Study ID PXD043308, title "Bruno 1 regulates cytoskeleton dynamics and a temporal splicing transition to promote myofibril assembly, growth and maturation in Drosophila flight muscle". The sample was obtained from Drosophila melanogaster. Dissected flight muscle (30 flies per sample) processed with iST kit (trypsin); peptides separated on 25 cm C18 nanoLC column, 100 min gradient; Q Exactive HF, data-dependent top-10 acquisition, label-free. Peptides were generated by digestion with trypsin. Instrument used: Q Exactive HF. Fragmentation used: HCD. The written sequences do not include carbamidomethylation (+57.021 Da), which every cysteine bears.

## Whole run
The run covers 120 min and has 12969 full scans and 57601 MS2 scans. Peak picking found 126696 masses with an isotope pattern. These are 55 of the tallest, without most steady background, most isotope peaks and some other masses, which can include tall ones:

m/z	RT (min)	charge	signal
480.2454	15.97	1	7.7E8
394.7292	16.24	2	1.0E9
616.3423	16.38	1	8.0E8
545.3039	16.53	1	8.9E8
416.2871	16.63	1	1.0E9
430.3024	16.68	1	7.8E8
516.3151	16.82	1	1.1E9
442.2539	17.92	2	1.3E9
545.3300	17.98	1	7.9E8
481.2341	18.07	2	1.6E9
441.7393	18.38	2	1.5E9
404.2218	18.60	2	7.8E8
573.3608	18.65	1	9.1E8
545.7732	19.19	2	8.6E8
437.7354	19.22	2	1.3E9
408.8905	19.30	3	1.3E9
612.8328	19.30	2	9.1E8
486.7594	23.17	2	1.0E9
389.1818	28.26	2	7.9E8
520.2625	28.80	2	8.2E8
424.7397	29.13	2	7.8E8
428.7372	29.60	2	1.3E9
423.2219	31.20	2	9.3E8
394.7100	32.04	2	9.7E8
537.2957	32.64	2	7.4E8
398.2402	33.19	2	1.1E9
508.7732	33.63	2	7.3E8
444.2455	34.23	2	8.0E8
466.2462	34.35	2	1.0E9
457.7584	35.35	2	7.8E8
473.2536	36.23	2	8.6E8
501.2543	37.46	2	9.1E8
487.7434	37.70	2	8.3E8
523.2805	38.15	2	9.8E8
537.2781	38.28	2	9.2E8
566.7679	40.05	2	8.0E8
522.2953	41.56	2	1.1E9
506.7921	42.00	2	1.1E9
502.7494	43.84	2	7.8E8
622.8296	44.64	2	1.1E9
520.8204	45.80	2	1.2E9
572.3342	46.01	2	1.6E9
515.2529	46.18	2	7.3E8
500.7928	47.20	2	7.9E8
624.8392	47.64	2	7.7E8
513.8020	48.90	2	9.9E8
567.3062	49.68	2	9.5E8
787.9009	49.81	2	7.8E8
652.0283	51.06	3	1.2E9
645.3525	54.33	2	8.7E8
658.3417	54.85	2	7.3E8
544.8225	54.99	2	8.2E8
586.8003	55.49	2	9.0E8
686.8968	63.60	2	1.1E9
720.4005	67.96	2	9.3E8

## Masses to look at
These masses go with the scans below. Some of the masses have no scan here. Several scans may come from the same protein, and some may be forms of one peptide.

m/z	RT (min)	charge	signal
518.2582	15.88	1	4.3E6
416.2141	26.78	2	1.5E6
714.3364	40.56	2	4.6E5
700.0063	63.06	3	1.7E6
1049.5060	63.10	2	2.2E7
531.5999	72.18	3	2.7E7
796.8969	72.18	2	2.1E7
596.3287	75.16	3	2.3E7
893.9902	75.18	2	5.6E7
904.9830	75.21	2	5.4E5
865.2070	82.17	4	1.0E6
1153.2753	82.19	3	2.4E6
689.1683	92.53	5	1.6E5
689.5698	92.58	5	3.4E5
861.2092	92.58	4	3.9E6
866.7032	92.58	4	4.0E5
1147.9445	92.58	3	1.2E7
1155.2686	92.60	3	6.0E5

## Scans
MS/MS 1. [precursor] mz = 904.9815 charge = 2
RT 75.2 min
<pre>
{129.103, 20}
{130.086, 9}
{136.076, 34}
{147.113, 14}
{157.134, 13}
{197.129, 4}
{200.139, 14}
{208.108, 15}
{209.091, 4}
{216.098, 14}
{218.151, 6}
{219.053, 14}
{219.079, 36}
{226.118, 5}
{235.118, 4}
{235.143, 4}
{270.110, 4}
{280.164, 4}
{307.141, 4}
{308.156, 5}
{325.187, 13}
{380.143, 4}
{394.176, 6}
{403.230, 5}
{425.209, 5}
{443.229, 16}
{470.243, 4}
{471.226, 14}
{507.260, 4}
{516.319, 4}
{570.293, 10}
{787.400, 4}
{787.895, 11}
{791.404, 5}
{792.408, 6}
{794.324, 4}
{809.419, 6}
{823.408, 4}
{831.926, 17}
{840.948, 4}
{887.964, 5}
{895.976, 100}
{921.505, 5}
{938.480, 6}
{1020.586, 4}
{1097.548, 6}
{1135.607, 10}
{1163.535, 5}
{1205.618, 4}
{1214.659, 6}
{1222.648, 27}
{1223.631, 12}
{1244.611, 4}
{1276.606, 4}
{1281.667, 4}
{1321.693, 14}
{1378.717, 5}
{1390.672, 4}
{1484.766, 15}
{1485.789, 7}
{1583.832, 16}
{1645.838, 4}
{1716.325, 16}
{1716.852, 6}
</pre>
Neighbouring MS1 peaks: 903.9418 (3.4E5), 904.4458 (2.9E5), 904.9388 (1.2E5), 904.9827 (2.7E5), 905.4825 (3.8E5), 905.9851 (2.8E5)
Ions assigned: none made
Putative peptide: unknown

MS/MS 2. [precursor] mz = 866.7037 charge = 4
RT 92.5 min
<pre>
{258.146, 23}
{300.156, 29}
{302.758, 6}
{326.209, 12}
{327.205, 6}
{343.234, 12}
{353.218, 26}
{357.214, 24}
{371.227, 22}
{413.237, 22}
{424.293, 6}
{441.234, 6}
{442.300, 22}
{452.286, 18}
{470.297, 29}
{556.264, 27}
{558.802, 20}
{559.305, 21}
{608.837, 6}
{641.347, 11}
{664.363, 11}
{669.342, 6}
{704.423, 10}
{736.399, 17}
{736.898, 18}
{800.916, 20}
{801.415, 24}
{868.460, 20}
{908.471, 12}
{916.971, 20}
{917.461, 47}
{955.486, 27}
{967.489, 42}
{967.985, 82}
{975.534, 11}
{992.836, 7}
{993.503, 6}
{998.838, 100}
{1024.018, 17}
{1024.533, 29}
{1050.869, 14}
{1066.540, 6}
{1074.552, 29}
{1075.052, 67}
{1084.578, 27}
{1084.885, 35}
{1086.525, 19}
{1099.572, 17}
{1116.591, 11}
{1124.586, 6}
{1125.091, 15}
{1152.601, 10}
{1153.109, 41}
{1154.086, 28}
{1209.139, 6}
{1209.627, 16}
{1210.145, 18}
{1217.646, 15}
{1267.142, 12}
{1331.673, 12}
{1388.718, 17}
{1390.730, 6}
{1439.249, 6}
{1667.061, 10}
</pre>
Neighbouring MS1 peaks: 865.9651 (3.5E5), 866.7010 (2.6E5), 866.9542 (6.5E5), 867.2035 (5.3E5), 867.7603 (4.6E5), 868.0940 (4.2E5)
Ions assigned: {"y5": 704.423, "y8 +PWE": 1116.591, "y8^2": 558.802, "y11^2 +QQV": 736.399, "y12^2 +E": 800.916, "y14^2 +TM": 916.971, "y15^2 +T": 967.489, "y16^2 +L": 1024.018, "y17^2 +T": 1074.552, "y19^2 +GV": 1152.601, "y20^2 +L": 1209.139, "y25^3": 998.838, "y27^3 +GV": 1050.869, "b4": 371.227, "b5 +V": 470.297, "b12": 1217.646, "y8-NH3": 1099.572, "b4-H2O": 353.218, "b5-H2O": 452.286, "a4": 343.234, "a5": 442.300, "TGV internal": 258.146, "y8^2 isotope": 559.305, "y11^2 isotope": 736.898, "y12^2 isotope": 801.415, "y15^2 isotope": 967.985, "y17^2 isotope": 1075.052}
Putative peptide: VLTGVPTLEDLGVTLTTMEQQVPWELRPYR + a sodium ion in place of a proton (+21.982 Da) (site open)
Certainty: 0.40
Not ruled out: other (0.60)
Protein: NADH dehydrogenase [ubiquinone] 1 alpha subcomplex subunit 9, mitochondrial (CG6020-RA, A0A024E3A5), if the peptide is right

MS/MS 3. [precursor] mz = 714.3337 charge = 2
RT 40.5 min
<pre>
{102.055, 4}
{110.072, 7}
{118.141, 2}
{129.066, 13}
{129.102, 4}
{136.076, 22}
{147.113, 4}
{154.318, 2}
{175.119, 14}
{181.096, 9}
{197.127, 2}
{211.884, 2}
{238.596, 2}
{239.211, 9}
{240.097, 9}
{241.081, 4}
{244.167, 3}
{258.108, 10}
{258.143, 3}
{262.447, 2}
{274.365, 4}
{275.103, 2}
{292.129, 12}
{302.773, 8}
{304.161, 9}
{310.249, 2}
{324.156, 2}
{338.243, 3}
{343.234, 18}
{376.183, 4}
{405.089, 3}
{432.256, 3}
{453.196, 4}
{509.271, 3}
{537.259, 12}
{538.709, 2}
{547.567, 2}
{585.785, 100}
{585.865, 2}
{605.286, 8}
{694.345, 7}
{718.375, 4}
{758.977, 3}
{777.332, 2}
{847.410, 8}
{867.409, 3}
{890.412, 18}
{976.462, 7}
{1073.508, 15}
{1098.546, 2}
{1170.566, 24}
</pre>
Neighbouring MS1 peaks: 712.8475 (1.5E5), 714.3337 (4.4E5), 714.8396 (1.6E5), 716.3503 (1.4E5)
Ions assigned: {"y1 +R": 175.119, "y2 +E": 304.161, "y5 +TAE": 605.286, "y6 +L": 718.375, "y7 +E": 847.410, "y8 +E": 976.462, "y9 +P": 1073.508, "y9^2": 537.259, "y10 +P": 1170.566, "y10^2": 585.785, "b2 +EQ": 258.108, "b2-H2O": 240.097, "b2-NH3": 241.081, "a1": 102.055, "PPE internal": 324.156, "PPEE internal": 453.196}
Putative peptide: EQPPEELTAEER
Certainty: 0.99
Protein: dual-specificity kinase (Doa, Q86B72)

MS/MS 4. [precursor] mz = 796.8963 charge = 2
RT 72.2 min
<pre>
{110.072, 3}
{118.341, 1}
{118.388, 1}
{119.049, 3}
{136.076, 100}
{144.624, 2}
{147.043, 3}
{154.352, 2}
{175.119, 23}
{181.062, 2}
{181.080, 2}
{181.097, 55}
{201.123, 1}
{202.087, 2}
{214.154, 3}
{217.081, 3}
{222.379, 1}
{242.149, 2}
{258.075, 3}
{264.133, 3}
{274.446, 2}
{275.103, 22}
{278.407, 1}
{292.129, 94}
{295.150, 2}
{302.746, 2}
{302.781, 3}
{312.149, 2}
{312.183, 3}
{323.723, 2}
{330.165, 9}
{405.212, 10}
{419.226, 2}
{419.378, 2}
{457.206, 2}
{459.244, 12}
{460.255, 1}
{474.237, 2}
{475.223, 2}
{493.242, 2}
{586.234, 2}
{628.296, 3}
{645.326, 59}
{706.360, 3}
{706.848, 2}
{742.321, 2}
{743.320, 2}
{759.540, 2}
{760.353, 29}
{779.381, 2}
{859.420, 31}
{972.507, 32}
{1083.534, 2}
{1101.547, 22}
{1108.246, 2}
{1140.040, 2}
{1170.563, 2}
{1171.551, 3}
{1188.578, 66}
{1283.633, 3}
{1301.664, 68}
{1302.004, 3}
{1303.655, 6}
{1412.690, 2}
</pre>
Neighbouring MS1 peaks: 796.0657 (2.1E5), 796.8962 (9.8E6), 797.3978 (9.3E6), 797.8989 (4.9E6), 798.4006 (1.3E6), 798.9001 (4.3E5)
Ions assigned: {"y1 +R": 175.119, "y3 +FH": 459.244, "y4 +W": 645.326, "y5 +D": 760.353, "y6 +V": 859.420, "y7 +L": 972.507, "y8 +E": 1101.547, "y9 +S": 1188.578, "y10 +L": 1301.664, "b2 +YQ": 292.129, "b3 +L": 405.212, "y2-NH3": 295.150, "y4-NH3": 628.296, "y5-NH3": 743.320, "y8-H2O": 1083.534, "y9-H2O": 1170.563, "y9-NH3": 1171.551, "y11-NH3": 1412.690, "y11-H2O^2": 706.360, "y11-NH3^2": 706.848, "b2-NH3": 275.103, "b4-H2O": 474.237, "b4-NH3": 475.223, "a2": 264.133, "LS internal": 201.123, "QL-CO internal": 214.154, "SE internal": 217.081, "QL internal": 242.149, "LSE internal": 330.165, "immonium H": 110.072, "immonium Y": 136.076}
Putative peptide: YQLSELVDWFHR
Certainty: 0.99
Protein: NADH dehydrogenase [ubiquinone] 1 alpha subcomplex subunit 9, mitochondrial (CG6020-RA, A0A024E3A5)

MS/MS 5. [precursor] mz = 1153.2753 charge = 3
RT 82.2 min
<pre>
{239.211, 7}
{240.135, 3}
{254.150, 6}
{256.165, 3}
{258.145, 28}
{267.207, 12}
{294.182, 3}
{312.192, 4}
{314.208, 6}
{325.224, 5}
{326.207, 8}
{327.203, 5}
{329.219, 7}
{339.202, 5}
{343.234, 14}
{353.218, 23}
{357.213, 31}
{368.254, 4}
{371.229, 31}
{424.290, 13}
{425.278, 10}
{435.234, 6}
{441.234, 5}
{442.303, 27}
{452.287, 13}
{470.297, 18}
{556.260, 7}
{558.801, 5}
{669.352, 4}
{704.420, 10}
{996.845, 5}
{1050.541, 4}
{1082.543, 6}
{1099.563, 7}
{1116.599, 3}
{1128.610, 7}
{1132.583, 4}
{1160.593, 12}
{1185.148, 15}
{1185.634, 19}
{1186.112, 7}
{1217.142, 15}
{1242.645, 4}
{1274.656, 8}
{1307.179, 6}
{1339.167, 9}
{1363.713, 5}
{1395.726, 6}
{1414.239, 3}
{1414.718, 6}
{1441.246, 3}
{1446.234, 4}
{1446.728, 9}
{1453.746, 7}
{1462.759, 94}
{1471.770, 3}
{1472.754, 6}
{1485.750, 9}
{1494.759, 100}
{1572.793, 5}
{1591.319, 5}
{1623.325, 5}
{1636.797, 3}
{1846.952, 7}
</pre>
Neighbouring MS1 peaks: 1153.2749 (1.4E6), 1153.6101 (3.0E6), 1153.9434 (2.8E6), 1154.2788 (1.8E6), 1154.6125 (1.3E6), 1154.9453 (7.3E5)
Ions assigned: {"y3 +PYR": 435.234, "y5 +LR": 704.420, "y8 +PWE": 1116.599, "y8^2": 558.801, "y11 +QQV": 1471.770, "y17^2": 1082.543, "y19^2 +GV": 1160.593, "y20^2 +L": 1217.142, "y21^2 +D": 1274.656, "y22^2 +E": 1339.167, "y23^2 +L": 1395.726, "y24^2 +T": 1446.234, "y25^2 +P": 1494.759, "y27^2 +GV": 1572.793, "y28^2 +T": 1623.325, "b3 +VLT": 314.208, "b4 +G": 371.229, "b5 +V": 470.297, "y8-NH3": 1099.563, "y17-CH4SO^2": 1050.541, "y21-CH4SO^2": 1242.645, "y23-CH4SO^2": 1363.713, "y24-CH4SO^2": 1414.239, "y25-CH4SO^2": 1462.759, "y25-H2O^2": 1485.750, "y28-CH4SO^2": 1591.319, "b4-H2O": 353.218, "b5-H2O": 452.287, "a4": 343.234, "a5": 442.303, "TGV-H2O internal": 240.135, "GVP internal": 254.150, "TGV internal": 258.145, "PTL-H2O internal": 294.182, "PTL internal": 312.192, "PTLE internal": 441.234, "PTLED internal": 556.260, "y24^2 isotope": 1446.728}
Putative peptide: VLTGVPTLEDLGVTLTTM[Oxidation]EQQVPWELRPYR
Certainty: 0.99
Protein: NADH dehydrogenase [ubiquinone] 1 alpha subcomplex subunit 9, mitochondrial (CG6020-RA, A0A024E3A5)

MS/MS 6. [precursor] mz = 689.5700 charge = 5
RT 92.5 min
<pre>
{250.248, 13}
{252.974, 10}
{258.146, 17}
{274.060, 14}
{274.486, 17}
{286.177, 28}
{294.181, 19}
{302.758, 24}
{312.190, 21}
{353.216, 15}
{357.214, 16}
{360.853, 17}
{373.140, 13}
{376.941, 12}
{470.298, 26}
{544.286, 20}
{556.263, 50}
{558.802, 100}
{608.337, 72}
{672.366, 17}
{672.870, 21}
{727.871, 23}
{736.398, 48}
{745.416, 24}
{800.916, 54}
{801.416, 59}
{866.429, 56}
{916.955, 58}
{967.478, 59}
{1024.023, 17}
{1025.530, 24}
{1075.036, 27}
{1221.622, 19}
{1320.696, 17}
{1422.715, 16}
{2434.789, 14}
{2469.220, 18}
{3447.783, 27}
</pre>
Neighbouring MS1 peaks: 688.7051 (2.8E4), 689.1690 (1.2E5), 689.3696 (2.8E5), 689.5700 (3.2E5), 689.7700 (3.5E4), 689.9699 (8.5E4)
Ions assigned: {"y8^2": 558.802, "y9^2 +V": 608.337, "y10^2 +Q": 672.366, "y11^2 +Q": 736.398, "y12^2 +E": 800.916, "y13^2 +M": 866.429, "y14^2 +T": 916.955, "y15^2 +T": 967.478, "y16^2 +L": 1024.023, "b5": 470.298, "y11-NH3^2": 727.871, "b4-H2O": 353.216, "TGV internal": 258.146, "PTL-H2O internal": 294.181, "PTL internal": 312.190, "PTLED internal": 556.263, "y10^2 isotope": 672.870, "y12^2 isotope": 801.416}
Putative peptide: VLTGVPTLEDLGVTLTTMEQQVPWELRPYR at M+2
Certainty: 0.90
Protein: NADH dehydrogenase [ubiquinone] 1 alpha subcomplex subunit 9, mitochondrial (CG6020-RA, A0A024E3A5)

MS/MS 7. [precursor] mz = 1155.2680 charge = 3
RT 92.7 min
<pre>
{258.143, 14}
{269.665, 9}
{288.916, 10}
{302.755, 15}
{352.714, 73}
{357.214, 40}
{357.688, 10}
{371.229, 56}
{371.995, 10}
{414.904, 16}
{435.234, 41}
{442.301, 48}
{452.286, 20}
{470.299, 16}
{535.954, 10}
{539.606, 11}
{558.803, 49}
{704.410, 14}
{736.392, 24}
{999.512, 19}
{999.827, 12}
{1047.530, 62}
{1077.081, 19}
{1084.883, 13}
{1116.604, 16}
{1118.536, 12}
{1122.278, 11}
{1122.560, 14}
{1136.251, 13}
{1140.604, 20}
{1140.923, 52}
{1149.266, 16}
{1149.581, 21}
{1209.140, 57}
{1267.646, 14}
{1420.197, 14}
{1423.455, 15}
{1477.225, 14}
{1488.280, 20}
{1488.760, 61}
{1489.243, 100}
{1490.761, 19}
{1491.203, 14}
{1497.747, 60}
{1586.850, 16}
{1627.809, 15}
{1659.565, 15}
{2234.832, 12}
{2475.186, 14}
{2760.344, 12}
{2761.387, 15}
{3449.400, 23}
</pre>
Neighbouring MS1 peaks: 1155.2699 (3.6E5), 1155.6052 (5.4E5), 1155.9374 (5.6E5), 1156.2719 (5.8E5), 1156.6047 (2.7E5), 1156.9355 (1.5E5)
Ions assigned: {"y3 +PYR": 435.234, "y5 +LR": 704.410, "y5^2": 352.714, "y8 +PWE": 1116.604, "y8^2": 558.803, "y11^2 +QQV": 736.392, "y20^2": 1209.140, "y25^2": 1497.747, "b4": 371.229, "b5 +V": 470.299, "b10": 1047.530, "b25": 2760.344, "y25-H2O^2": 1488.760, "y25-NH3^2": 1489.243, "b5-H2O": 452.286, "a5": 442.301, "p-H2O^3": 1149.266, "p-NH3^3": 1149.581, "TGV internal": 258.143}
Putative peptide: VLTGVPTLEDLGVTLTTMEQQVPWELRPYR, carrying a sodium ion in place of a proton (+21.982 Da) at an undetermined site
Certainty: 0.40
Not ruled out: other (0.60)
Protein: NADH dehydrogenase [ubiquinone] 1 alpha subcomplex subunit 9, mitochondrial (CG6020-RA, A0A024E3A5), if the peptide is right

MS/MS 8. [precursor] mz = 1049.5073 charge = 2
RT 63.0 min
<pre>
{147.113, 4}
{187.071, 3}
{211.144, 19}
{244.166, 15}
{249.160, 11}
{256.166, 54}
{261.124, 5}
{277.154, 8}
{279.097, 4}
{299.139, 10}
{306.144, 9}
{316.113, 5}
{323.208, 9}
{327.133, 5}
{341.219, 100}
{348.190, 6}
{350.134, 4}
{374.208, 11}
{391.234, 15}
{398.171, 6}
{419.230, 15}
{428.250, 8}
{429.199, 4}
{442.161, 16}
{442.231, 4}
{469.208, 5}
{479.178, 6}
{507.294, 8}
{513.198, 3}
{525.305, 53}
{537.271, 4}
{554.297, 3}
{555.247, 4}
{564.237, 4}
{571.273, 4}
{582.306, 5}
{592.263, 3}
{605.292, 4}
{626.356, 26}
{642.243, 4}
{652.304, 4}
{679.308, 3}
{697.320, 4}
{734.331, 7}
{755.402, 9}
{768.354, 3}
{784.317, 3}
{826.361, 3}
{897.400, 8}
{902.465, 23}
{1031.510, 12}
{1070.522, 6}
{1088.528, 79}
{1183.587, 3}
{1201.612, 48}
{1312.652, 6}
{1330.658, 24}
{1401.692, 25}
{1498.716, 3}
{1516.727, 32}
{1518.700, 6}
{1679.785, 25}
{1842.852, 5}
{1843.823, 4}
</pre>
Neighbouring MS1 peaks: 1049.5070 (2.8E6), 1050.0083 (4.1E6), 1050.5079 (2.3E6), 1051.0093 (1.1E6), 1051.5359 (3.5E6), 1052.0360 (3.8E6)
Ions assigned: {"y1 +K": 147.113, "y2 +P": 244.166, "y3 +P": 341.219, "y4 +S": 428.250, "y5 +P": 525.305, "y6 +T": 626.356, "y7 +E": 755.402, "y8 +F": 902.465, "y9 +E": 1031.510, "y10 +G": 1088.528, "y11 +L": 1201.612, "y12 +E": 1330.658, "y13 +A": 1401.692, "y14 +D": 1516.727, "y15 +Y": 1679.785, "y16 +Y": 1842.852, "b3 +AAL": 256.166, "b4 +Y": 419.230, "b6 +YD": 697.320, "b7 +A": 768.354, "b8 +E": 897.400, "y3-H2O": 323.208, "y5-H2O": 507.294, "y10-H2O": 1070.522, "y12-H2O": 1312.652, "y14-H2O": 1498.716, "b6-H2O": 679.308, "a4": 391.234, "DA internal": 187.071, "LY-CO internal": 249.160, "LY internal": 277.154, "YD internal": 279.097, "YY-CO internal": 299.139, "DAE internal": 316.113, "YY internal": 327.133, "ALY internal": 348.190, "YDA internal": 350.134, "DAEL internal": 429.199, "YYD internal": 442.161, "YDAE internal": 479.178, "YYDA internal": 513.198, "LYYD internal": 555.247}
Putative peptide: AALYYDAELGEFETPSPPK
Certainty: 0.99
Protein: NADH dehydrogenase [ubiquinone] 1 alpha subcomplex subunit 9, mitochondrial (CG6020-RA, A0A024E3A5)

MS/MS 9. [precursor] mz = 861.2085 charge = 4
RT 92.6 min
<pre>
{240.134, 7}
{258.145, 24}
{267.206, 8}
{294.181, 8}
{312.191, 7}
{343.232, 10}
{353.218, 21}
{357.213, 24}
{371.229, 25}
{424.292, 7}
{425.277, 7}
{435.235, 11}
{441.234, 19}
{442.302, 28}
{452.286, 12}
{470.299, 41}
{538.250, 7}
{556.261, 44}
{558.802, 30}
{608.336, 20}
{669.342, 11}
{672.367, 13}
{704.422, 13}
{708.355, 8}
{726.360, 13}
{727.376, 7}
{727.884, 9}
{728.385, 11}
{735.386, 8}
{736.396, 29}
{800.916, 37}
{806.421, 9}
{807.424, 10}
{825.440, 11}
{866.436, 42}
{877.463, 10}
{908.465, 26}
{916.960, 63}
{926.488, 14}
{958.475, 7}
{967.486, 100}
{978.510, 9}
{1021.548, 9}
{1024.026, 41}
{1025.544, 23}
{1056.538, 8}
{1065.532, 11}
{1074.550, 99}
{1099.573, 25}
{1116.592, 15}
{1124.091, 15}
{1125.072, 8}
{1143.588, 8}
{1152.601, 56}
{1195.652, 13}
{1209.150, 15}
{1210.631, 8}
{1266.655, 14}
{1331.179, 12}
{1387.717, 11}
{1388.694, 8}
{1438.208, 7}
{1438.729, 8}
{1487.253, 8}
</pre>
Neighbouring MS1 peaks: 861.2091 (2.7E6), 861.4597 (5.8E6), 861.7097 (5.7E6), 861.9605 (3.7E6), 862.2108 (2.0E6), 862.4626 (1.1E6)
Against scan 5, this peptide measures about 16.00 Da lighter. Recurring here: scan 5's b4, b5, y3, y5, y8 and y8^2. Moved by the same mass, divided by the ion's charge: that scan's y17^2 to 1074.550, y19^2 to 1152.601, y21^2 to 1266.655, y22^2 to 1331.179, y23^2 to 1387.717.
Ions assigned: {"y3 +PYR": 435.235, "y5 +LR": 704.422, "y8 +PWE": 1116.592, "y8^2": 558.802, "y9^2 +V": 608.336, "y10^2 +Q": 672.367, "y11^2 +Q": 736.396, "y12^2 +E": 800.916, "y13^2 +M": 866.436, "y14^2 +T": 916.960, "y15^2 +T": 967.486, "y16^2 +L": 1024.026, "y17^2 +T": 1074.550, "y18^2 +V": 1124.091, "y19^2 +G": 1152.601, "y20^3 +L": 806.421, "y21^2 +D": 1266.655, "y22^2 +E": 1331.179, "y23^2 +L": 1387.717, "b4": 371.229, "b5 +V": 470.299, "b10": 1025.544, "b12 +LG": 1195.652, "y8-NH3": 1099.573, "y11-NH3^2": 727.884, "y15-H2O^2": 958.475, "y19-H2O^2": 1143.588, "b4-H2O": 353.218, "b5-H2O": 452.286, "a4": 343.232, "a5": 442.302, "TGV-H2O internal": 240.134, "TGV internal": 258.145, "PTL-H2O internal": 294.181, "PTL internal": 312.191, "PTLE internal": 441.234, "PTLED internal": 556.261, "PTLEDL internal": 669.342, "y11-NH3^2 isotope": 728.385}
Putative peptide: VLTGVPTLEDLGVTLTTMEQQVPWELRPYR
Certainty: 0.99
Protein: NADH dehydrogenase [ubiquinone] 1 alpha subcomplex subunit 9, mitochondrial (CG6020-RA, A0A024E3A5)

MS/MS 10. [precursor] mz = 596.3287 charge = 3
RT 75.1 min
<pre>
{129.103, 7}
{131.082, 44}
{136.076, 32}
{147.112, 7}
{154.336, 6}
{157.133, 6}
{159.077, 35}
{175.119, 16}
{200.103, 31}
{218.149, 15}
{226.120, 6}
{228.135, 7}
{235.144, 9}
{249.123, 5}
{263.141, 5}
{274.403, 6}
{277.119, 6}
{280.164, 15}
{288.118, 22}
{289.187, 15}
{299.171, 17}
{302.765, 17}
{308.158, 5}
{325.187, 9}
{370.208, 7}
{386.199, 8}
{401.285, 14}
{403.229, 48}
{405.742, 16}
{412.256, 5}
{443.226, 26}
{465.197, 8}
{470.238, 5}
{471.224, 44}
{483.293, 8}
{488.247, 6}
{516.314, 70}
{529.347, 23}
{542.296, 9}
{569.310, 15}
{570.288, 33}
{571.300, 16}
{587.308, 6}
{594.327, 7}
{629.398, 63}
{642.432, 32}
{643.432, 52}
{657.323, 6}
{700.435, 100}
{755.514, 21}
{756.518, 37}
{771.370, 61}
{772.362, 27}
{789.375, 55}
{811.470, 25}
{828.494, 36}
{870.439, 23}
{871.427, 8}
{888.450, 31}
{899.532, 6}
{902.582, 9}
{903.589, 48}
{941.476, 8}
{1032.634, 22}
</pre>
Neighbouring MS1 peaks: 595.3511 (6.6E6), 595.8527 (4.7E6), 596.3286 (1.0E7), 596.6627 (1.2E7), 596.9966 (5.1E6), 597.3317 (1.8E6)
Ions assigned: {"y1 +K": 147.112, "y2 +A": 218.149, "y3 +A": 289.187, "y4 +N": 403.229, "y5 +I": 516.314, "y6 +I": 629.398, "y7 +A": 700.435, "y8 +Q": 828.494, "y9 +A": 899.532, "b2 +QP": 226.120, "b3 +V": 325.187, "b4 +Y": 488.247, "b7 +VSD": 789.375, "b8 +V": 888.450, "y1-H2O": 129.103, "y4-NH3": 386.199, "y8-NH3": 811.470, "b3-NH3": 308.158, "b4-H2O": 470.238, "b4-NH3": 471.224, "b5-H2O": 569.310, "b5-NH3": 570.288, "b6-NH3": 657.323, "b7-H2O": 771.370, "b8-H2O": 870.439, "b8-NH3": 871.427, "b9-H2O": 941.476, "AQ internal": 200.103, "IN internal": 228.135, "VY-CO internal": 235.144, "VY internal": 263.141, "VAQ internal": 299.171, "VAQA internal": 370.208, "AIIN internal": 412.256, "YVSD internal": 465.197, "immonium Y": 136.076}
Putative peptide: QPVYVSDVAQAIINAAK
Certainty: 0.99
Protein: NADH dehydrogenase [ubiquinone] 1 alpha subcomplex subunit 9, mitochondrial (CG6020-RA, A0A024E3A5)
Likely co-fragmented peptide: SAEFLLQLLR, charge 2, m/z 595.35; its peaks: b2 159.077, y1 175.119, b3 288.118, y3 401.285, y4 529.347, y5 642.432, y6 755.514, y7 902.582

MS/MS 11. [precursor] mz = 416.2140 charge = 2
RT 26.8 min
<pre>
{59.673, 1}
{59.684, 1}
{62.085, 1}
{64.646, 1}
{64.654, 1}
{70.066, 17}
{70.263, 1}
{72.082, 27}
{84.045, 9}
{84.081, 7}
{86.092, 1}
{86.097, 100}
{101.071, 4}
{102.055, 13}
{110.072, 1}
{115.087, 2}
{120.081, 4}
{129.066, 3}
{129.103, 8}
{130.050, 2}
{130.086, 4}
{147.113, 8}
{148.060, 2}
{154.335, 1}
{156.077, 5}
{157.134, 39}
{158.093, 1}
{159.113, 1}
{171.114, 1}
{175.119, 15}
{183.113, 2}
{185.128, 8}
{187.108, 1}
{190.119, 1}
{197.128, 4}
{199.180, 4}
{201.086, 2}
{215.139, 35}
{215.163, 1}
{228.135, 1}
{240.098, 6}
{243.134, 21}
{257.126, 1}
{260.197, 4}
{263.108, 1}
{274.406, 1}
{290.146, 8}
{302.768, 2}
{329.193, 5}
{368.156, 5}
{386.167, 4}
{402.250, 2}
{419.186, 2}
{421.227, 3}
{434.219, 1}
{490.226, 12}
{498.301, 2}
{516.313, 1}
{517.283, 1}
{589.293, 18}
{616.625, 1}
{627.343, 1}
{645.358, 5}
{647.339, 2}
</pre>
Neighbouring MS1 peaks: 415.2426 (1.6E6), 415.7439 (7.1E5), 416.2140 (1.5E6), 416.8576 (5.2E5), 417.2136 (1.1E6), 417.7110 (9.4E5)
Ions assigned: none made
Putative peptide: unassigned

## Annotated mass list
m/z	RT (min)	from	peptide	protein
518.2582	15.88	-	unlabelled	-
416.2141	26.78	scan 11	unlabelled	-
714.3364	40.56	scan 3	EQPPEELTAEER	Doa
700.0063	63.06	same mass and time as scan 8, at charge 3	AALYYDAELGEFETPSPPK	NADH dehydrogenase [ubiquinone] 1 alpha subcomplex subunit 9, mitochondrial (A0A024E3A5)
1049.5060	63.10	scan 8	AALYYDAELGEFETPSPPK	NADH dehydrogenase [ubiquinone] 1 alpha subcomplex subunit 9, mitochondrial (A0A024E3A5)
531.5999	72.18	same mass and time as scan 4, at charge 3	YQLSELVDWFHR	NADH dehydrogenase [ubiquinone] 1 alpha subcomplex subunit 9, mitochondrial (A0A024E3A5)
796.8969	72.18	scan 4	YQLSELVDWFHR	NADH dehydrogenase [ubiquinone] 1 alpha subcomplex subunit 9, mitochondrial (A0A024E3A5)
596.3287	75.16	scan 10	QPVYVSDVAQAIINAAK	NADH dehydrogenase [ubiquinone] 1 alpha subcomplex subunit 9, mitochondrial (A0A024E3A5)
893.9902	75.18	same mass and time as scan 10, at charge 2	QPVYVSDVAQAIINAAK	NADH dehydrogenase [ubiquinone] 1 alpha subcomplex subunit 9, mitochondrial (A0A024E3A5)
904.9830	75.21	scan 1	unlabelled	-
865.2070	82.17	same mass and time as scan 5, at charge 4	VLTGVPTLEDLGVTLTTM[Oxidation]EQQVPWELRPYR	NADH dehydrogenase [ubiquinone] 1 alpha subcomplex subunit 9, mitochondrial (A0A024E3A5)
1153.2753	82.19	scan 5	VLTGVPTLEDLGVTLTTM[Oxidation]EQQVPWELRPYR	NADH dehydrogenase [ubiquinone] 1 alpha subcomplex subunit 9, mitochondrial (A0A024E3A5)
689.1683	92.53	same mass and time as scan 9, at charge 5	VLTGVPTLEDLGVTLTTMEQQVPWELRPYR	NADH dehydrogenase [ubiquinone] 1 alpha subcomplex subunit 9, mitochondrial (A0A024E3A5)
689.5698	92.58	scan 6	VLTGVPTLEDLGVTLTTMEQQVPWELRPYR at M+2	NADH dehydrogenase [ubiquinone] 1 alpha subcomplex subunit 9, mitochondrial (A0A024E3A5)
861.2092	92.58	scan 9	VLTGVPTLEDLGVTLTTMEQQVPWELRPYR	NADH dehydrogenase [ubiquinone] 1 alpha subcomplex subunit 9, mitochondrial (A0A024E3A5)
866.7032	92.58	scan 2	VLTGVPTLEDLGVTLTTMEQQVPWELRPYR plus a sodium ion in place of a proton (+21.982 Da), site not determined (only a guess)	NADH dehydrogenase [ubiquinone] 1 alpha subcomplex subunit 9, mitochondrial (A0A024E3A5), if the peptide is right
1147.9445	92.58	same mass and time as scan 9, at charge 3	VLTGVPTLEDLGVTLTTMEQQVPWELRPYR	NADH dehydrogenase [ubiquinone] 1 alpha subcomplex subunit 9, mitochondrial (A0A024E3A5)
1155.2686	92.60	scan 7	VLTGVPTLEDLGVTLTTMEQQVPWELRPYR with a sodium ion in place of a proton (+21.982 Da) (unlocalised) (only a guess)	NADH dehydrogenase [ubiquinone] 1 alpha subcomplex subunit 9, mitochondrial (A0A024E3A5), if the peptide is right

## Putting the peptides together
- Scans 4, 5, 6, 8, 9 and 10: 4 peptides of NADH dehydrogenase [ubiquinone] 1 alpha subcomplex subunit 9, mitochondrial (CG6020-RA, A0A024E3A5). These scans cover residues 257-273, 290-301 and 356-404 of its 416 residues. Scans 2 and 7 may belong here too.